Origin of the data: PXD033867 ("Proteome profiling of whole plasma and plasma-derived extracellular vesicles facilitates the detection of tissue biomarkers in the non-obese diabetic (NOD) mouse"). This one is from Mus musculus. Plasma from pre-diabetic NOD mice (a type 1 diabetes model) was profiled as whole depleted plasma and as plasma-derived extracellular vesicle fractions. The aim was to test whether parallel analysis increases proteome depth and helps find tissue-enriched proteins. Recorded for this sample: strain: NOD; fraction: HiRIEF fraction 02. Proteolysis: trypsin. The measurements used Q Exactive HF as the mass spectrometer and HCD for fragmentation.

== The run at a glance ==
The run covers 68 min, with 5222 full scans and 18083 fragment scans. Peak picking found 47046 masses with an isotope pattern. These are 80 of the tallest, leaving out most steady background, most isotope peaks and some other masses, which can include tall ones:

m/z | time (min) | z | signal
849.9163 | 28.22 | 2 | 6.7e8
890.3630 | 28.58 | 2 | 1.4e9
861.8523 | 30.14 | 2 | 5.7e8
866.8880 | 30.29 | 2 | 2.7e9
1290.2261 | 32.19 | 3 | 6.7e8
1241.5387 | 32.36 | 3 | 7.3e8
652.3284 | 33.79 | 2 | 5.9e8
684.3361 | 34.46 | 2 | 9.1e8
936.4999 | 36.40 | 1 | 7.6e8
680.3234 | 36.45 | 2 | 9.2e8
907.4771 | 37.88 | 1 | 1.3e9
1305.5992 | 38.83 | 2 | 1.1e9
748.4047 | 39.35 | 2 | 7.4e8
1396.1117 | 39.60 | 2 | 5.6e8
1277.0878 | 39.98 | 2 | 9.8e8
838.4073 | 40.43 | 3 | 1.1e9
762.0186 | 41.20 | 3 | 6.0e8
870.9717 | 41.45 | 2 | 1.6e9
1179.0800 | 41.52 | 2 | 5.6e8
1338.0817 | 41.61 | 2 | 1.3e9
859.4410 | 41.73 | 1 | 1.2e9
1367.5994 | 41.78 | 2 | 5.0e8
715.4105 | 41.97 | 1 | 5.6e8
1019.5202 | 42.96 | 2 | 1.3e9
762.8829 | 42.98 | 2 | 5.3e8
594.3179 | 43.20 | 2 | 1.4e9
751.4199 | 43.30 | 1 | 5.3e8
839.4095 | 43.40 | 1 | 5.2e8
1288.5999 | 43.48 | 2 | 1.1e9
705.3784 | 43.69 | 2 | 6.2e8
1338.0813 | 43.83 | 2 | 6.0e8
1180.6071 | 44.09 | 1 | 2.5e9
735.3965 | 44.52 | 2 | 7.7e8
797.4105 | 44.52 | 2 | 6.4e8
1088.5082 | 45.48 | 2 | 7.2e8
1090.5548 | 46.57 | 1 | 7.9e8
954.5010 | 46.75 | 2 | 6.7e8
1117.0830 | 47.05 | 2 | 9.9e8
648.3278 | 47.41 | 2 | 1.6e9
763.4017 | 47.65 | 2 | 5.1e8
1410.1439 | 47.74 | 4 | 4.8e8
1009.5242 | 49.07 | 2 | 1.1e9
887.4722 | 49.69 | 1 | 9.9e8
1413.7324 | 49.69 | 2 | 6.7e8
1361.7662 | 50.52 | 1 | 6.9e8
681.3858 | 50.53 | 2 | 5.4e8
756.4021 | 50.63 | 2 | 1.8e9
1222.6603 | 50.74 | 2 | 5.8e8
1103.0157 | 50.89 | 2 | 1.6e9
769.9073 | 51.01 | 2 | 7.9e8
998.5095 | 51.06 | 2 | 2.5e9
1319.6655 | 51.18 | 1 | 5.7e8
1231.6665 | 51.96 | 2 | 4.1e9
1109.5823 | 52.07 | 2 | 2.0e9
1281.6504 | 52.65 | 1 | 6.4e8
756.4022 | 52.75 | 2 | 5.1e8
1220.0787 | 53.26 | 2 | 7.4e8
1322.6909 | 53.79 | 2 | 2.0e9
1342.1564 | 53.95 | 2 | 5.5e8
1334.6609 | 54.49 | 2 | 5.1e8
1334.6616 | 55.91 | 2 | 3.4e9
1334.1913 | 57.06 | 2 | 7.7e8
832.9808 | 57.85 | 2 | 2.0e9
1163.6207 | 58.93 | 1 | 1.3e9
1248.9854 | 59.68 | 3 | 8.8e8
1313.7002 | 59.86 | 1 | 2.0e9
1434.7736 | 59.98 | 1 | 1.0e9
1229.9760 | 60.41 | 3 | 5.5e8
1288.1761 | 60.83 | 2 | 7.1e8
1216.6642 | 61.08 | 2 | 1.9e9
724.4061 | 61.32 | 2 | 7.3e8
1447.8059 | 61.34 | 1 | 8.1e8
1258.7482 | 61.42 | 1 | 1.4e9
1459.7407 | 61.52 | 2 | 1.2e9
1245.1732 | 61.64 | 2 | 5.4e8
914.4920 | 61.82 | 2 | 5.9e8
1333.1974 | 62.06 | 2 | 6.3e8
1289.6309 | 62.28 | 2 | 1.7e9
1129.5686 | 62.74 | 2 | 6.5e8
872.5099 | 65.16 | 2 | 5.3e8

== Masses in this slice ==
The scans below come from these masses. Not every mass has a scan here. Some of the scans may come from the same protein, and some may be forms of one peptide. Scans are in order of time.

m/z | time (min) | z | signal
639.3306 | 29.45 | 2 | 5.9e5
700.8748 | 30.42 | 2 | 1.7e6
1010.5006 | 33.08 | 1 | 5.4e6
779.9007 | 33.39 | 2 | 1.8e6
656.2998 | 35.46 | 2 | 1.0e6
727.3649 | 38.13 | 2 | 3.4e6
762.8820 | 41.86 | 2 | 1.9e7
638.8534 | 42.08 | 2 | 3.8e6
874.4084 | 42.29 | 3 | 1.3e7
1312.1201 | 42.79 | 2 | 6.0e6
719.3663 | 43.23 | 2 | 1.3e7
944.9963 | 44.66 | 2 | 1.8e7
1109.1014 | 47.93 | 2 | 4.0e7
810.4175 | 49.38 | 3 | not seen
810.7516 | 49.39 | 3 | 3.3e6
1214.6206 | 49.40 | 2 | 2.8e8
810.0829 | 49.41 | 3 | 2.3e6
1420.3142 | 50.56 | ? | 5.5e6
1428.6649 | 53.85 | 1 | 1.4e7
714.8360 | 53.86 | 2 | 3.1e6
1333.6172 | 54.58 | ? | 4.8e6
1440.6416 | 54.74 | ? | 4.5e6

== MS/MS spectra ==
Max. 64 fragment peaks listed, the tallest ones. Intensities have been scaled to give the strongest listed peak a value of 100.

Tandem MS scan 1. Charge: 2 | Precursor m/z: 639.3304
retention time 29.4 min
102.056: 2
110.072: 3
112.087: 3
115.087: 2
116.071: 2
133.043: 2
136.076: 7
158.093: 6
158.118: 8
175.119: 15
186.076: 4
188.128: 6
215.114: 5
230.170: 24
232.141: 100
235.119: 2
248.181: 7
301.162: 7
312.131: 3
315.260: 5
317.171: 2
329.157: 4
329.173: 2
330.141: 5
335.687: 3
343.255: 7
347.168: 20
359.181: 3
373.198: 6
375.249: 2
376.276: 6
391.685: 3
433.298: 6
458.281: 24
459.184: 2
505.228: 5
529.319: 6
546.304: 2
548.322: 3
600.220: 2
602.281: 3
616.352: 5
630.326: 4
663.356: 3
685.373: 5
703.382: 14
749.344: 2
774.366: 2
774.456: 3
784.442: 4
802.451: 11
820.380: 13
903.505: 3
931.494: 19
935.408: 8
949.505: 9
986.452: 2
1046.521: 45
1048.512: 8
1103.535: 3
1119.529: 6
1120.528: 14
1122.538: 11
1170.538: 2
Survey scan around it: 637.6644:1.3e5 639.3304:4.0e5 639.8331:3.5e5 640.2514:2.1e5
Peak identities:
232.141 → y2
1046.521 → b8
458.281 → b2
230.170 → tag ion
347.168 → y3
931.494 → b7
175.119 → y1
703.382 → b5
820.380 → y8
802.451 → b6
935.408 → y9
343.255 → b1
529.319 → b3
158.093 → y1-NH3
685.373 → b5-H2O
616.352 → b4
215.114 → y2-NH3
315.260 → a1
330.141 → y3-NH3
784.442 → b6-H2O
329.157 → y3-H2O
630.326 → parent-H2O++
774.456 → a6
112.087 → Imm-R-NH3
1103.535 → b9
903.505 → a7
102.056 → Imm-E
749.344 → y7
459.184 → y4-NH3
Proposed peptides:
1) [TMT6plex]-LDASSVEN[Deamidated]GR 99%
Protein: Semaphorin-3G (Sema3g, Q4LFA9)

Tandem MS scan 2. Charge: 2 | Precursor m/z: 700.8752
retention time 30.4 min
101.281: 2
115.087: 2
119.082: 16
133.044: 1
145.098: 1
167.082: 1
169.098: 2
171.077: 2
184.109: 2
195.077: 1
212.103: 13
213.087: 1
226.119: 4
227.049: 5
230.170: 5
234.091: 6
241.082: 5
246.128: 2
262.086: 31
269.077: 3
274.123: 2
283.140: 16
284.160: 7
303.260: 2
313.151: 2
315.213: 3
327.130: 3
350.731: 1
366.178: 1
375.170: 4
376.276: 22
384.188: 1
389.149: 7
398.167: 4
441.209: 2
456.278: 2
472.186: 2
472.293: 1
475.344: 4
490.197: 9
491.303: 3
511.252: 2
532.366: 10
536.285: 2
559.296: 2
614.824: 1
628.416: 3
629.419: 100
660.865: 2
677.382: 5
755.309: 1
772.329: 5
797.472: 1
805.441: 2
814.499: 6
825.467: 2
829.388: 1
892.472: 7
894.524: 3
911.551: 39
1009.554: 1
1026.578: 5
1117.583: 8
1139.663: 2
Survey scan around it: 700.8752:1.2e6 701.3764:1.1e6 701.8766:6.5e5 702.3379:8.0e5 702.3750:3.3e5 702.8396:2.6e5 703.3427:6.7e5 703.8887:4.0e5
Peak identities:
629.419 → y4
911.551 → y7
262.086 → b2
376.276 → y1
283.140 → PNA internal
212.103 → PN internal
532.366 → y3
490.197 → b4
389.149 → C[Carbamidomethyl]LD internal
814.499 → y6
234.091 → a2
1026.578 → y8
230.170 → tag ion
772.329 → b7
375.170 → b3
226.119 → APG internal
475.344 → y2
398.167 → DPNA internal
894.524 → y7-NH3
327.130 → DPN internal
246.128 → C[Carbamidomethyl]L-CO internal
536.285 → PNAPGV internal
184.109 → PN-CO internal
274.123 → C[Carbamidomethyl]L internal
1139.663 → y9
456.278 → y7++
169.098 → AP internal
472.186 → b4-H2O
797.472 → y6-NH3
350.731 → y5++
755.309 → b7-NH3
213.087 → DP internal
133.044 → Imm-C(cam)
1009.554 → y8-NH3
Proposed peptides:
1) TC[Carbamidomethyl]LDPNAPGVK[TMT6plex] 99%
Protein: Chemokine subfamily B Cys-X-Cys (Ppbp, Q9EQI5)

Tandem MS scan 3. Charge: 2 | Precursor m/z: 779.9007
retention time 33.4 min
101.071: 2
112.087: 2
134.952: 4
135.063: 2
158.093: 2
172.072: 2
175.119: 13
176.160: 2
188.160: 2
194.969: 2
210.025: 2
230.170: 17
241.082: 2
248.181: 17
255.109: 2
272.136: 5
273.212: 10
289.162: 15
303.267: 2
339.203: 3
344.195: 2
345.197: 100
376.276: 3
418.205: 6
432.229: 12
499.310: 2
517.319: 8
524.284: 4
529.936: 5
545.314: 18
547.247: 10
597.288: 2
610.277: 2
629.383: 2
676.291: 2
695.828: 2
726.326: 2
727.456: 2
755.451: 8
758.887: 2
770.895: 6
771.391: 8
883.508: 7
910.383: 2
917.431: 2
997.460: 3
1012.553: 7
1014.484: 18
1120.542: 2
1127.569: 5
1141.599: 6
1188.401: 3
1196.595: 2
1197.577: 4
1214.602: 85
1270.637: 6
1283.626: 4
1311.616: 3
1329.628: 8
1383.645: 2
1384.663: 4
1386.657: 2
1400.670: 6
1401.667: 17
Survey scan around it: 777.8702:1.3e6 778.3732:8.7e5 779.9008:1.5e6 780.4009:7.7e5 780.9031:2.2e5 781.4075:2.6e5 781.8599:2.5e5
Peak identities:
345.197 → b1
1214.602 → y10
545.314 → b3
1014.484 → y8
230.170 → tag ion
289.162 → y2
175.119 → y1
432.229 → b2
547.247 → y4
771.391 → parent-NH3++
755.451 → b5
517.319 → a3
1012.553 → b7
883.508 → b6
418.205 → y3
1270.637 → b9
770.895 → parent-H2O++
1141.599 → b8
272.136 → y2-NH3
1127.569 → y9
1197.577 → y10-NH3
997.460 → y8-NH3
339.203 → PLQ internal
112.087 → Imm-R-NH3
158.093 → y1-NH3
101.071 → Imm-Q
727.456 → a5
676.291 → y5
726.326 → PLQEEE internal
597.288 → PLQEE internal
1196.595 → y10-H2O
917.431 → y7
Proposed peptides:
1) [TMT6plex]-N[Deamidated]SLPLQEEENR 99%
Protein: Cell surface glycoprotein MUC18 (Mcam, Q8R2Y2)

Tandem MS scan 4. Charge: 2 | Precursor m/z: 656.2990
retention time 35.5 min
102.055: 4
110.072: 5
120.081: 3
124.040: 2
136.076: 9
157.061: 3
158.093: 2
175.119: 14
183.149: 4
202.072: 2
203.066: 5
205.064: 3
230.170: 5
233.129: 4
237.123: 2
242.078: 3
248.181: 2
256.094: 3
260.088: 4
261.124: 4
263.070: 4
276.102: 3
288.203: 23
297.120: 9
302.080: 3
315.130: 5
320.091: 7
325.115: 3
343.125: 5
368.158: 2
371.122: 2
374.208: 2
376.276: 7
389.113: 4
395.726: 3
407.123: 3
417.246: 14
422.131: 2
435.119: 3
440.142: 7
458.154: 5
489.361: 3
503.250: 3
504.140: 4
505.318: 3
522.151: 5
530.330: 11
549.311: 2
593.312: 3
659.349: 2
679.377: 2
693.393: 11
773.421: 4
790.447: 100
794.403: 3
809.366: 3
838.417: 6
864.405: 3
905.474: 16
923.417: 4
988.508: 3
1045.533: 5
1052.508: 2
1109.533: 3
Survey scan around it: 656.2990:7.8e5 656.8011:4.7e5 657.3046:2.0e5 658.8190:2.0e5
Peak identities:
790.447 → y6
288.203 → y2
905.474 → y7
417.246 → y3
175.119 → y1
693.393 → y5
530.330 → y4
136.076 → Imm-Y
320.091 → DGM[Oxidation] internal
458.154 → b5-CH4SO
343.125 → b4-CH4SO
1045.533 → y9-CH4SO
522.151 → b5
203.066 → b2
263.070 → M[Oxidation]D internal
261.124 → PY internal
389.113 → b4-H2O
504.140 → b5-H2O
102.055 → Imm-E
260.088 → b3
773.421 → y6-NH3
233.129 → PY-CO internal
407.123 → b4
988.508 → y8-CH4SO
1109.533 → y9
395.726 → y6++
205.064 → GM[Oxidation] internal
242.078 → b3-H2O
503.250 → PYIE internal
435.119 → DGM[Oxidation]D internal
1052.508 → y8
158.093 → y1-NH3
374.208 → PYI internal
Proposed peptides:
1) SDGM[Oxidation]DPYIELR 99%
Protein: Chemokine subfamily B Cys-X-Cys (Ppbp, Q9EQI5)

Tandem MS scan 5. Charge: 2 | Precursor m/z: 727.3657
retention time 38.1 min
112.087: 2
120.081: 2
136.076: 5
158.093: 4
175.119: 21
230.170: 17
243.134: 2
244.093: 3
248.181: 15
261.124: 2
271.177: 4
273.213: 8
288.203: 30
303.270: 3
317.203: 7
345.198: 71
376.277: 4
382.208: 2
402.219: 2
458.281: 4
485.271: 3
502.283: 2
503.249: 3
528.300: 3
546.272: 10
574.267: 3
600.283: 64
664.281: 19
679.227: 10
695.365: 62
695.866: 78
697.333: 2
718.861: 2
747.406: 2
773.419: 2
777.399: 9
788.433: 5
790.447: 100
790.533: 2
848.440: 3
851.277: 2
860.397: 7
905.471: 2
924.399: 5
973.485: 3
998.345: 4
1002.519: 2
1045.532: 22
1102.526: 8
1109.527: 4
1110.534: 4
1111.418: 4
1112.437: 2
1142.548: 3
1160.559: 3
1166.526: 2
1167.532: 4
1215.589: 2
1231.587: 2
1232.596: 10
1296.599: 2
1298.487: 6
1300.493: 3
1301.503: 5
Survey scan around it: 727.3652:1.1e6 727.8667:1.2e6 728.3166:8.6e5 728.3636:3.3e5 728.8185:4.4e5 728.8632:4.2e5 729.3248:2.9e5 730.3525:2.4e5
Relative to scan 4, the neutral mass is about 142.13 Da heavier. Shared peaks include scan 4's y1, y2, y6, y7 and y9. Shifted by that mass: scan 4's b2 to 345.198 (b1 here), b3 to 402.219 (b2 here), b5 to 664.281 (b4 here).
Peak identities:
790.447 → y6
695.866 → parent-CH4SO++ iso1
345.198 → b1
600.283 → b4-CH4SO
695.365 → parent-CH4SO++
288.203 → y2
1045.532 → y9-CH4SO
175.119 → y1
664.281 → b4
230.170 → tag ion
1102.526 → b8-CH4SO
860.397 → b6-CH4SO
317.203 → a1
136.076 → Imm-Y
924.399 → b6
158.093 → y1-NH3
271.177 → y2-NH3
1110.534 → y9 iso1
1109.527 → y9
503.249 → PYIE internal
973.485 → b7-CH4SO
773.419 → y6-NH3
402.219 → b2
905.471 → y7
697.333 → b5-CH4SO
261.124 → PY internal
112.087 → Imm-R-NH3
1166.526 → b8
243.134 → IE internal
Proposed peptides:
1) [TMT6plex]-DGM[Oxidation]DPYIELR 99%
Protein: Chemokine subfamily B Cys-X-Cys (Ppbp, Q9EQI5)

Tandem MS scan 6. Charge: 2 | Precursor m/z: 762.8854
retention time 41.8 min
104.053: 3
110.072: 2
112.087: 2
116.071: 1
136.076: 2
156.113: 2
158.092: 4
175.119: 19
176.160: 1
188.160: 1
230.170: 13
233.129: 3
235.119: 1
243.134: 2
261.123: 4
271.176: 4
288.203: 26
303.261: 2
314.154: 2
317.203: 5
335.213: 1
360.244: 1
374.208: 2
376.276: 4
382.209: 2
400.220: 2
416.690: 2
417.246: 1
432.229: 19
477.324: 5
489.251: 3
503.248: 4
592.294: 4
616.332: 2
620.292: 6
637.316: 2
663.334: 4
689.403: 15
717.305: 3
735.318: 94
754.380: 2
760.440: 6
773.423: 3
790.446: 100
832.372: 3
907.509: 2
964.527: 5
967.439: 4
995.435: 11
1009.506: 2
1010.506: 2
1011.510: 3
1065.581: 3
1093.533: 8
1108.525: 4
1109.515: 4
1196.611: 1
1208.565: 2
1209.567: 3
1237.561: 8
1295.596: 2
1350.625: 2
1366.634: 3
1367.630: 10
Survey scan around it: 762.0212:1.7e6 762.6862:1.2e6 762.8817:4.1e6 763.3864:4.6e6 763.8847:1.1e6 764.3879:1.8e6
Against scan 4, this peptide measures about 213.17 Da heavier. Recurring here: that scan's y1, y2, y3 and y6. Moved by the same mass: that scan's b4 to 620.292, b5 to 735.318.
Peak identities:
790.446 → y6
735.318 → b5
288.203 → y2
432.229 → b2
175.119 → y1
230.170 → tag ion
995.435 → b7
1093.533 → y9
1237.561 → b9
620.292 → b4
317.203 → b1
1108.525 → b8
158.092 → y1-NH3
271.176 → y2-NH3
261.123 → PY internal
592.294 → a4
967.439 → a7
503.248 → PYIE internal
489.251 → b3
832.372 → b6
233.129 → PY-CO internal
717.305 → b5-H2O
1209.567 → a9
104.053 → Imm-M
773.423 → y6-NH3
374.208 → PYI internal
136.076 → Imm-Y
243.134 → IE internal
112.087 → Imm-R-NH3
616.332 → PYIEL internal
1208.565 → y10
400.220 → y3-NH3
417.246 → y3
Proposed peptides:
1) [TMT6plex]-SDGMDPYIELR 99%
Protein: Chemokine subfamily B Cys-X-Cys (Ppbp, Q9EQI5)

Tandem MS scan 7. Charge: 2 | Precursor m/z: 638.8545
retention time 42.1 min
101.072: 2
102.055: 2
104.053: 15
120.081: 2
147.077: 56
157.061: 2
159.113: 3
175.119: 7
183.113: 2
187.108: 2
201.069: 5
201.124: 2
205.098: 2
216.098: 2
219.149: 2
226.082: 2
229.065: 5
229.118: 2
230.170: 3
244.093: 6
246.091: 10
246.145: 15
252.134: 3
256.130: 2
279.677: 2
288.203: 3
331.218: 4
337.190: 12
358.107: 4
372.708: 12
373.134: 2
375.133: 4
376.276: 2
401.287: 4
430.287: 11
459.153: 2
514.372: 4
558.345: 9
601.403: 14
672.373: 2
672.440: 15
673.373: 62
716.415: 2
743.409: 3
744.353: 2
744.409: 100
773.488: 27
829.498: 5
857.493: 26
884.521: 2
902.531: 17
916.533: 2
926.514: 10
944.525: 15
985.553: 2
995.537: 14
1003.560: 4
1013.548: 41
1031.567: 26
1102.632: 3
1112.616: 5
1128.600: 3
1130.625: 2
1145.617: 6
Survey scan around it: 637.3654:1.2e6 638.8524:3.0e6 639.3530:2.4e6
Peak identities:
744.409 → b5
673.373 → b4
147.077 → y1
1013.548 → b8-H2O
1031.567 → b8
857.493 → b6
246.145 → y2
944.525 → b7
430.287 → b2
926.514 → b7-H2O
558.345 → b3
244.093 → QD internal
829.498 → a6
1112.616 → b9-H2O
331.218 → b1
1003.560 → a8
159.113 → SV-CO internal
230.170 → tag ion
1102.632 → a9
183.113 → LS-H2O internal
916.533 → a7
716.415 → a5
1130.625 → b9
101.072 → Imm-Q
201.124 → LS internal
229.118 → y2-NH3
216.098 → QD-CO internal
187.108 → SV internal
Proposed peptides:
1) [TMT6plex]-TVQDALSSVQ 99%
Protein: Apolipoprotein C-III (Apoc3, P33622)

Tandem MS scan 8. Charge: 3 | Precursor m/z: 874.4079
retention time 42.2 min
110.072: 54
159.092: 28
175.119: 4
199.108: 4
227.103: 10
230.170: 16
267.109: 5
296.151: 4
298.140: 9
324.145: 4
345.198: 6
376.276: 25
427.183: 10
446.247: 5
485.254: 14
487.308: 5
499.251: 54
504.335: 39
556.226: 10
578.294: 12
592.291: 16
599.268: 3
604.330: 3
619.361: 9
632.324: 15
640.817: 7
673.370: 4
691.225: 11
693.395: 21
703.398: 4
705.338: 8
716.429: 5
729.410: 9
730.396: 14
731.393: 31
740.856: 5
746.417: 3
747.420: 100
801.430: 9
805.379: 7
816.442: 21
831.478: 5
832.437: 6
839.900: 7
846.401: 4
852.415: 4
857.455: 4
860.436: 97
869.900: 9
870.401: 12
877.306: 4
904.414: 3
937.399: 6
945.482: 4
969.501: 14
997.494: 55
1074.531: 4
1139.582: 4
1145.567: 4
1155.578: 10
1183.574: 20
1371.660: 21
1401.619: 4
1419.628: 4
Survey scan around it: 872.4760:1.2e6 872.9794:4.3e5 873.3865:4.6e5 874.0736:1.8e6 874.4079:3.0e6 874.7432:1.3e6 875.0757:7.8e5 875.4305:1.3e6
Peak identities: none made
Proposed peptides: no reliable match

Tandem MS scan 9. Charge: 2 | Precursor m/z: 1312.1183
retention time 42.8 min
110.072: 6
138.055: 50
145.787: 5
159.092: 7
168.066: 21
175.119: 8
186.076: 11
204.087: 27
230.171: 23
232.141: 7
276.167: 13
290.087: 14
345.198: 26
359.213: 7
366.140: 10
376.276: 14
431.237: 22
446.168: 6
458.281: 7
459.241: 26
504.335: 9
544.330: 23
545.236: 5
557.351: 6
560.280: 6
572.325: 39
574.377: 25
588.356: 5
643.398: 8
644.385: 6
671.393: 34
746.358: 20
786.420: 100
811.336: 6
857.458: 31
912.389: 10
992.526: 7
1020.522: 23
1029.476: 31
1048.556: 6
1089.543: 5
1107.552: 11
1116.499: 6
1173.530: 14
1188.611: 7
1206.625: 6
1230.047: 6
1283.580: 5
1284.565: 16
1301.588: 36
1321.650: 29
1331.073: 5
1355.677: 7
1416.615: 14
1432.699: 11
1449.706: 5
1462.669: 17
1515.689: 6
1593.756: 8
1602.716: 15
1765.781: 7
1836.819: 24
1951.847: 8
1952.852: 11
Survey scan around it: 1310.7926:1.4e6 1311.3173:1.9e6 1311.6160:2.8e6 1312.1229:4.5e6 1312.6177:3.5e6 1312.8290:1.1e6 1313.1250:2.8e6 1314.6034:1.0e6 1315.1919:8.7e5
Peak identities:
786.420 → b5
572.325 → b3
1301.588 → y12
671.393 → b4
1029.476 → y9
857.458 → b6
1321.650 → b10
459.241 → b2
345.198 → b1
1836.819 → y17
1020.522 → b7
544.330 → a3
230.171 → tag ion
431.237 → y4
746.358 → y6
1284.565 → y12-NH3
1602.716 → y15
1173.530 → y11
1416.615 → y13
1952.852 → y18 iso1
1107.552 → b8
175.119 → y1
643.398 → a4
1951.847 → y18
1593.756 → b13
992.526 → a7
1765.781 → y16
159.092 → Imm-W
232.141 → y2
1188.611 → b9-H2O
560.280 → y5
1206.625 → b9
1116.499 → y10
1515.689 → y14
1283.580 → y12-H2O
1089.543 → b8-H2O
1449.706 → b11
Proposed peptides:
1) [TMT6plex]-DNLVDAYSVDQGSPGEWEAQGR picked at isotope +1 90%
Protein: Sulfhydryl oxidase 2 (Qsox2, Q3TMX7)

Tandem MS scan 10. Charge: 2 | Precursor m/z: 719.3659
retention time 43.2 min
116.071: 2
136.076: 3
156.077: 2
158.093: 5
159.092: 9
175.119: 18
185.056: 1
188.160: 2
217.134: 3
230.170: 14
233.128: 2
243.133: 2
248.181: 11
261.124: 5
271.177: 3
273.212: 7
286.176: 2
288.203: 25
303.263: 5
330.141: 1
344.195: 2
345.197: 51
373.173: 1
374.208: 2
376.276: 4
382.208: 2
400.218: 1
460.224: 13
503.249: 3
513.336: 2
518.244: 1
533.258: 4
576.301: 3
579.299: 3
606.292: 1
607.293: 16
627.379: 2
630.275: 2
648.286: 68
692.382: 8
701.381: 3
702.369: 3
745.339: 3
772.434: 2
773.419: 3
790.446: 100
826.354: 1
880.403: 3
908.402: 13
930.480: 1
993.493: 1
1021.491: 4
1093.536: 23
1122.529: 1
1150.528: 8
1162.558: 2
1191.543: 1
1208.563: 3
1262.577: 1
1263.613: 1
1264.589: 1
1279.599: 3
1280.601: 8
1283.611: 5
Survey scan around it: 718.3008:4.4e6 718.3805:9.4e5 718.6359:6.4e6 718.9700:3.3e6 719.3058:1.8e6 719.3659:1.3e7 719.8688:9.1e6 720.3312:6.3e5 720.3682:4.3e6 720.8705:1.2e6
Relative to scan 5, this peptide measures about 16.00 Da lighter. The peaks in common include scan 5's b1, y1, y2 and y6. Shifted by that mass: scan 5's b4 to 648.286, b6 to 908.402, b8 to 1150.528, y9 to 1093.536.
Peak identities:
790.446 → y6
648.286 → b4
345.197 → b1
288.203 → y2
1093.536 → y9
175.119 → y1
230.170 → tag ion
908.402 → b6
1150.528 → b8
261.124 → PY internal
158.093 → y1-NH3
1021.491 → b7
533.258 → b3
745.339 → b5
503.249 → PYIE internal
773.419 → y6-NH3
136.076 → Imm-Y
880.403 → a6
271.177 → y2-NH3
233.128 → PY-CO internal
243.133 → IE internal
772.434 → y6-H2O
374.208 → PYI internal
630.275 → b4-H2O
1122.529 → a8
400.218 → y3-NH3
1263.613 → b9
993.493 → a7
Proposed peptides:
1) [TMT6plex]-DGMDPYIELR 99%
Protein: Chemokine subfamily B Cys-X-Cys (Ppbp, Q9EQI5)

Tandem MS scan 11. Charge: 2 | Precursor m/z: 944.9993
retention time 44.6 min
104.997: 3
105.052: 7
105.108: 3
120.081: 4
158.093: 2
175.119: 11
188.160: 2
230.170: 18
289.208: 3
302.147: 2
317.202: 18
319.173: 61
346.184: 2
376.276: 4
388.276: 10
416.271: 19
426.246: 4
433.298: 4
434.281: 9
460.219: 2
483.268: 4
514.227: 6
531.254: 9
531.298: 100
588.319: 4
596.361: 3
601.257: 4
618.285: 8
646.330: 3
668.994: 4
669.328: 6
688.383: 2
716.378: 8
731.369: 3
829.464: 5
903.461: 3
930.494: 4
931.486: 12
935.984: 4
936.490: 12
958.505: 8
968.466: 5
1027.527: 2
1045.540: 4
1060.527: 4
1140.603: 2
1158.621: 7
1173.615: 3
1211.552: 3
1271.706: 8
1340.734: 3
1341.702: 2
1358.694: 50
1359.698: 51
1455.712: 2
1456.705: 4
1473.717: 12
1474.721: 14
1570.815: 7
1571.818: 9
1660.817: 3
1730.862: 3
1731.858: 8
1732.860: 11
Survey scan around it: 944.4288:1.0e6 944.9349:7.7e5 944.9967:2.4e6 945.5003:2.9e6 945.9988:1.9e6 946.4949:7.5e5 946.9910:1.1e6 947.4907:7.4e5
Peak identities:
531.298 → b3
319.173 → y3
1359.698 → y13 iso1
1358.694 → y13
416.271 → b2
230.170 → tag ion
317.202 → b1
1474.721 → y14 iso1
931.486 → y9
936.490 → parent-NH3++
1473.717 → y14
175.119 → y1
388.276 → a2
1571.818 → b13 iso1
531.254 → y5
618.285 → y6
958.505 → b7
716.378 → b5
1271.706 → b10
1158.621 → b9
1570.815 → b13
514.227 → y5-NH3
829.464 → b6
601.257 → y6-NH3
935.984 → parent-H2O++
1456.705 → y14-NH3
1045.540 → b8
1060.527 → y10
588.319 → b4
289.208 → a1
731.369 → y7
1173.615 → y11
1340.734 → b11-H2O
1341.702 → b11-NH3
688.383 → a5
158.093 → y1-NH3
302.147 → y3-NH3
1027.527 → b8-H2O
1455.712 → y14-H2O
1140.603 → b9-H2O
Proposed peptides:
1) [TMT6plex]-SVN[Deamidated]GQIESLISPDGSR 99%
Protein: Collagen alpha-1(III) chain (Col3a1, P08121)

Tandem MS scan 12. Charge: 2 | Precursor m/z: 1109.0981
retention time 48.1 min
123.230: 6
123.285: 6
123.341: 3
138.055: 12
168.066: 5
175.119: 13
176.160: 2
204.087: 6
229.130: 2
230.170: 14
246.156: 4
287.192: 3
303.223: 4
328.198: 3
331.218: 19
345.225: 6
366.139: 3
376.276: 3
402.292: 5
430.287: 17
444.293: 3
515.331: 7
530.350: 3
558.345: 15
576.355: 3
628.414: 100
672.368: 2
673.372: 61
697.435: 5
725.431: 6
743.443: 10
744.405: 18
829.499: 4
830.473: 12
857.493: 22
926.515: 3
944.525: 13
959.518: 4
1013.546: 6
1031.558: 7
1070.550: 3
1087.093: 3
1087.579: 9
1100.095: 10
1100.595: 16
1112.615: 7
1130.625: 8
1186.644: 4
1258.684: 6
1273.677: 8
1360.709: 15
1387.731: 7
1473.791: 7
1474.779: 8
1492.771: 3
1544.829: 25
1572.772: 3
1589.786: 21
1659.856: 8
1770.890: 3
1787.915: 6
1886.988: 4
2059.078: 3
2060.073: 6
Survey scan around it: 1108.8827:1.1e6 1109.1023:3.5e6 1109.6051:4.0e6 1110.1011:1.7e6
Relative to scan 7, the neutral mass is about 940.49 Da heavier. The peaks in common include scan 7's b2, b3, b4, b5, b6, b7, b8 and b9. Shifted by that mass: that scan's y1 to 1087.579 (y10 here), y2 to 1186.644 (y11 here).
Peak identities:
628.414 → y6
673.372 → b4
1544.829 → y15
857.493 → b6
1589.786 → b13
331.218 → b1
744.405 → b5
430.287 → b2
1100.595 → parent-NH3++
1360.709 → y13
558.345 → b3
230.170 → tag ion
944.525 → b7
175.119 → y1
830.473 → y8
743.443 → y7
1100.095 → parent-H2O++
1087.579 → y10
1659.856 → y16
1130.625 → b9
1273.677 → y12
515.331 → y5
1112.615 → b9-H2O
1031.558 → b8
1473.791 → y14
1387.731 → b11
1013.546 → b8-H2O
1258.684 → b10
725.431 → y7-H2O
345.225 → y3
1787.915 → y17
402.292 → a2
303.223 → a1
959.518 → y9
1886.988 → y18
1186.644 → y11
829.499 → a6
246.156 → y2
926.515 → b7-H2O
1770.890 → y17-NH3
444.293 → y4
530.350 → a3
1572.772 → b13-NH3
1070.550 → y10-NH3
328.198 → y3-NH3
229.130 → y2-NH3
Proposed peptides:
1) [TMT6plex]-TVQDALSSVQESDIAVVAR 99%
Protein: Apolipoprotein C-III (Apoc3, P33622)

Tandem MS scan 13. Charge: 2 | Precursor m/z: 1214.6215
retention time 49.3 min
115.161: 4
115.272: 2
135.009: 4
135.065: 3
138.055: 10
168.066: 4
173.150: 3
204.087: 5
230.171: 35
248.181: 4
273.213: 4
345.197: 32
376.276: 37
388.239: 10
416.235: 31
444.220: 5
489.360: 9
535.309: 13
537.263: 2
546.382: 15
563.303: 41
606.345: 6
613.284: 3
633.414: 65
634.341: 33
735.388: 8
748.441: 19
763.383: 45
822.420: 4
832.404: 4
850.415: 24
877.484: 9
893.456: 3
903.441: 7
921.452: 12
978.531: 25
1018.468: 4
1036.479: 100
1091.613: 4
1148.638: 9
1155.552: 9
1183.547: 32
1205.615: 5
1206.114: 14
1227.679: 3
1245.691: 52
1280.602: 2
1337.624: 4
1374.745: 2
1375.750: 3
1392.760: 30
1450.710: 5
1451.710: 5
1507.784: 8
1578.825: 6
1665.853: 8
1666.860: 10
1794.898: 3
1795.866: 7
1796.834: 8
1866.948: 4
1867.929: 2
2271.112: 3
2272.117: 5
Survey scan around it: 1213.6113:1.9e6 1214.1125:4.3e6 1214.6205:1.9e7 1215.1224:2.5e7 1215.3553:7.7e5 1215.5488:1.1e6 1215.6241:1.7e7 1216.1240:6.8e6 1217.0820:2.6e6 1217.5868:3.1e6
Peak identities:
1036.479 → b8
633.414 → y4
1245.691 → y10
763.383 → b5
563.303 → b3
376.276 → y1
230.171 → tag ion
634.341 → b4
1183.547 → b9
345.197 → b1
416.235 → b2
1392.760 → y11
978.531 → y7
850.415 → b6
748.441 → y5
546.382 → y3
1206.114 → parent-NH3++
535.309 → a3
921.452 → b7
388.239 → a2
1666.860 → y14 iso1
1155.552 → a9
1148.638 → y9
489.360 → y2
877.484 → y6
735.388 → a5
1665.853 → y14
1507.784 → y12
903.441 → b7-H2O
606.345 → a4
1578.825 → y13
1451.710 → b12 iso1
1205.615 → parent-H2O++
1450.710 → b12
1337.624 → b11
832.404 → b6-H2O
1091.613 → y8
1018.468 → b8-H2O
822.420 → a6
1227.679 → y10-H2O
893.456 → a7
1375.750 → y11-H2O iso1
1794.898 → y15
613.284 → PGITED internal
1374.745 → y11-H2O
1280.602 → b10
Proposed peptides:
1) [TMT6plex]-DAFAESADFPGITEDSGLK[TMT6plex] 99%
Protein: Thyroxine-binding globulin (Serpina7, P61939)

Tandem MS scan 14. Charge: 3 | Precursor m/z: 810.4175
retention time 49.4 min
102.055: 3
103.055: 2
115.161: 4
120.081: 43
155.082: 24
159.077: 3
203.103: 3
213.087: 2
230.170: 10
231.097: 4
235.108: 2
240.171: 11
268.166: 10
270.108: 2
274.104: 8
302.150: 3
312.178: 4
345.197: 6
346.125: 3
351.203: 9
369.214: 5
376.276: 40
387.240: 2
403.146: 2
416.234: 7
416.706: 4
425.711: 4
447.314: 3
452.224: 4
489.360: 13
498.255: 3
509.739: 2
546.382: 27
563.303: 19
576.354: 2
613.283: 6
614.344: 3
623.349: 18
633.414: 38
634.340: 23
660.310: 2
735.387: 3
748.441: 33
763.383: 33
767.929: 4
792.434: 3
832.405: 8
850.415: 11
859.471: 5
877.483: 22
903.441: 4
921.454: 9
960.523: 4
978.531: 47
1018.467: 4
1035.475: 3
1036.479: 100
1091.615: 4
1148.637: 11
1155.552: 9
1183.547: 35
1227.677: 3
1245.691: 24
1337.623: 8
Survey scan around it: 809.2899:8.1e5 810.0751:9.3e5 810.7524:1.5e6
Peak identities:
1036.479 → b8
978.531 → y7
120.081 → Imm-F
376.276 → y1
633.414 → y4
1183.547 → b9
748.441 → y5
763.383 → b5
546.382 → y3
155.082 → PG internal
1245.691 → y10
634.340 → b4
877.483 → y6
563.303 → b3
623.349 → y10++
489.360 → y2
850.415 → b6
1148.637 → y9
230.170 → tag ion
268.166 → PGI internal
1155.552 → a9
921.454 → b7
274.104 → SAD internal
832.405 → b6-H2O
1337.623 → b11
416.234 → b2
613.283 → PGITED internal
345.197 → b1
859.471 → y6-H2O
369.214 → PGIT internal
903.441 → b7-H2O
960.523 → y7-H2O
1018.467 → b8-H2O
1091.615 → y8
231.097 → TE internal
159.077 → SA internal
614.344 → y10-H2O++
302.150 → FPG internal
203.103 → TE-CO internal
1227.677 → y10-H2O
498.255 → PGITE internal
102.055 → Imm-E
735.387 → a5
346.125 → TED internal
213.087 → TE-H2O internal
403.146 → ESAD internal
Proposed peptides:
1) [TMT6plex]-DAFAESADFPGITEDSGLK[TMT6plex] picked at isotope +1 99%
Protein: Thyroxine-binding globulin (Serpina7, P61939)

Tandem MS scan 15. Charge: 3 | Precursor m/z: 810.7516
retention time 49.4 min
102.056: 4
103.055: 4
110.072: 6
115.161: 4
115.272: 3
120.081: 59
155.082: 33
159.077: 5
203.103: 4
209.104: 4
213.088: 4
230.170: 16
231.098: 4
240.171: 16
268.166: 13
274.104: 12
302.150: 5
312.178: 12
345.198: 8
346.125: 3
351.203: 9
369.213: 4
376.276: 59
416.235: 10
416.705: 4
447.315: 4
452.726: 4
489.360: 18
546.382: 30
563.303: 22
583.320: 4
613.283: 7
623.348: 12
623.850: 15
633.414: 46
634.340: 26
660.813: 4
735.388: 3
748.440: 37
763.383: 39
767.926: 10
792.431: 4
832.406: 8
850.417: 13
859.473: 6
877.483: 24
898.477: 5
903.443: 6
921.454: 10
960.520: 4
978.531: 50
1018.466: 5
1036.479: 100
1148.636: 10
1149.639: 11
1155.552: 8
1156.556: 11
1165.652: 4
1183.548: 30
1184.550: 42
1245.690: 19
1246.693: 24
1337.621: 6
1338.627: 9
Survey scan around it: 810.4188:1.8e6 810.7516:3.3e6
Peak identities:
1036.479 → b8
376.276 → y1
120.081 → Imm-F
978.531 → y7
633.414 → y4
1184.550 → b9 iso1
763.383 → b5
748.440 → y5
155.082 → PG internal
546.382 → y3
1183.548 → b9
634.340 → b4
1246.693 → y10 iso1
877.483 → y6
563.303 → b3
1245.690 → y10
489.360 → y2
230.170 → tag ion
623.850 → y10++ iso1
850.417 → b6
268.166 → PGI internal
623.348 → y10++
274.104 → SAD internal
1149.639 → y9 iso1
1156.556 → a9 iso1
921.454 → b7
416.235 → b2
1148.636 → y9
1338.627 → b11 iso1
1155.552 → a9
832.406 → b6-H2O
345.198 → b1
613.283 → PGITED internal
859.473 → y6-H2O
903.443 → b7-H2O
1337.621 → b11
159.077 → SA internal
302.150 → FPG internal
1018.466 → b8-H2O
369.213 → PGIT internal
960.520 → y7-H2O
213.088 → TE-H2O internal
231.098 → TE internal
203.103 → TE-CO internal
102.056 → Imm-E
346.125 → TED internal
735.388 → a5
Proposed peptides:
1) [TMT6plex]-DAFAESADFPGITEDSGLK[TMT6plex] picked at isotope +2 99%
Protein: Thyroxine-binding globulin (Serpina7, P61939)

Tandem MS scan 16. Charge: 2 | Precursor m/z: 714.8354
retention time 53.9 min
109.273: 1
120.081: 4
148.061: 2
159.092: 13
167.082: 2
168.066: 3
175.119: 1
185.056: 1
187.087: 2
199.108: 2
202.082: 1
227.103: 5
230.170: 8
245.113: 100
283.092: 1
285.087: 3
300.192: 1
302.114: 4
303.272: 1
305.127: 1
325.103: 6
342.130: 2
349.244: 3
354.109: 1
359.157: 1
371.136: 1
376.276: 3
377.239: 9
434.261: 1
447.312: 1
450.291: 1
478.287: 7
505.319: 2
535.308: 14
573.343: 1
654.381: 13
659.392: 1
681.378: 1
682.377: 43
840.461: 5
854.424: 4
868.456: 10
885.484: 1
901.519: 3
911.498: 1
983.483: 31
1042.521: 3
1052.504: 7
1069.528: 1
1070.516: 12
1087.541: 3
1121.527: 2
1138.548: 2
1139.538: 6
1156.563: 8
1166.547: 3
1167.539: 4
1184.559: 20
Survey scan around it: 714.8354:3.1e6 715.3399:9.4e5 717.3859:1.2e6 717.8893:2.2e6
Peak identities:
245.113 → y2
682.377 → b4
983.483 → b6
1184.559 → b8
535.308 → b3
654.381 → a4
159.092 → Imm-W
1070.516 → b7
868.456 → b5
377.239 → b1
230.170 → tag ion
1156.563 → a8
1052.504 → b7-H2O
478.287 → b2
227.103 → y2-H2O
840.461 → a5
1167.539 → b8-NH3
302.114 → WD internal
120.081 → Imm-F
1166.547 → b8-H2O
349.244 → a1
1042.521 → a7
148.061 → y1
342.130 → y3-NH3
202.082 → SN internal
359.157 → y3
450.291 → a2
Proposed peptides:
1) [TMT6plex]-FTGFWDSNPE 99%
Protein: Apolipoprotein C-III (Apoc3, P33622)

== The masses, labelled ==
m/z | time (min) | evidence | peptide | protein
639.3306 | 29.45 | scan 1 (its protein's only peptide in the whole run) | [TMT6plex]-LDASSVEN[Deamidated]GR | Sema3g (rests on one peptide)
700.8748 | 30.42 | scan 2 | TC[Carbamidomethyl]LDPNAPGVK[TMT6plex] | Ppbp
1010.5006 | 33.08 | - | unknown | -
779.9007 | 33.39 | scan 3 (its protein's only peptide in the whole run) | [TMT6plex]-N[Deamidated]SLPLQEEENR | Mcam (rests on one peptide)
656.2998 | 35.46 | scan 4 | SDGM[Oxidation]DPYIELR | Ppbp
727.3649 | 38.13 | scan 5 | [TMT6plex]-DGM[Oxidation]DPYIELR | Ppbp
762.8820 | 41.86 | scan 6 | [TMT6plex]-SDGMDPYIELR | Ppbp
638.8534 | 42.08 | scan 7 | [TMT6plex]-TVQDALSSVQ | Apoc3
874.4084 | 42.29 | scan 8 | unknown | -
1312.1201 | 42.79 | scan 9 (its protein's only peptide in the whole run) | [TMT6plex]-DNLVDAYSVDQGSPGEWEAQGR picked at isotope +1 | Qsox2 (rests on one peptide)
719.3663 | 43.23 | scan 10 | [TMT6plex]-DGMDPYIELR | Ppbp
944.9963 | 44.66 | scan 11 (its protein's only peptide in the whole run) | [TMT6plex]-SVN[Deamidated]GQIESLISPDGSR | Col3a1 (rests on one peptide)
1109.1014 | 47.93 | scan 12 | [TMT6plex]-TVQDALSSVQESDIAVVAR | Apoc3
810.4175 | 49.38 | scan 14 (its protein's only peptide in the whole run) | [TMT6plex]-DAFAESADFPGITEDSGLK[TMT6plex] picked at isotope +1 | Serpina7 (rests on one peptide)
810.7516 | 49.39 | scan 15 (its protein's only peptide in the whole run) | [TMT6plex]-DAFAESADFPGITEDSGLK[TMT6plex] picked at isotope +2 | Serpina7 (rests on one peptide)
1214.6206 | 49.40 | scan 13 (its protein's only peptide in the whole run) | [TMT6plex]-DAFAESADFPGITEDSGLK[TMT6plex] | Serpina7 (rests on one peptide)
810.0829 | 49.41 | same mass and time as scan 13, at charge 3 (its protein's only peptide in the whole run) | [TMT6plex]-DAFAESADFPGITEDSGLK[TMT6plex] | Serpina7 (rests on one peptide)
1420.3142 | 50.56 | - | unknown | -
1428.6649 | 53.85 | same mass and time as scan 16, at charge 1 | [TMT6plex]-FTGFWDSNPE | Apoc3
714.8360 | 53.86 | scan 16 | [TMT6plex]-FTGFWDSNPE | Apoc3
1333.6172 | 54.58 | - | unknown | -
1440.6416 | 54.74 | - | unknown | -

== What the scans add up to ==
- Scans 2, 4, 5, 6 and 10: 3 peptides of Chemokine subfamily B Cys-X-Cys (Ppbp, Q9EQI5). These scans cover residues 41-51 and 93-103 of its 113 residues.
- Scans 7, 12 and 16: 3 peptides of Apolipoprotein C-III (Apoc3, P33622). These scans cover residues 42-60 and 81-90 of its 99 residues.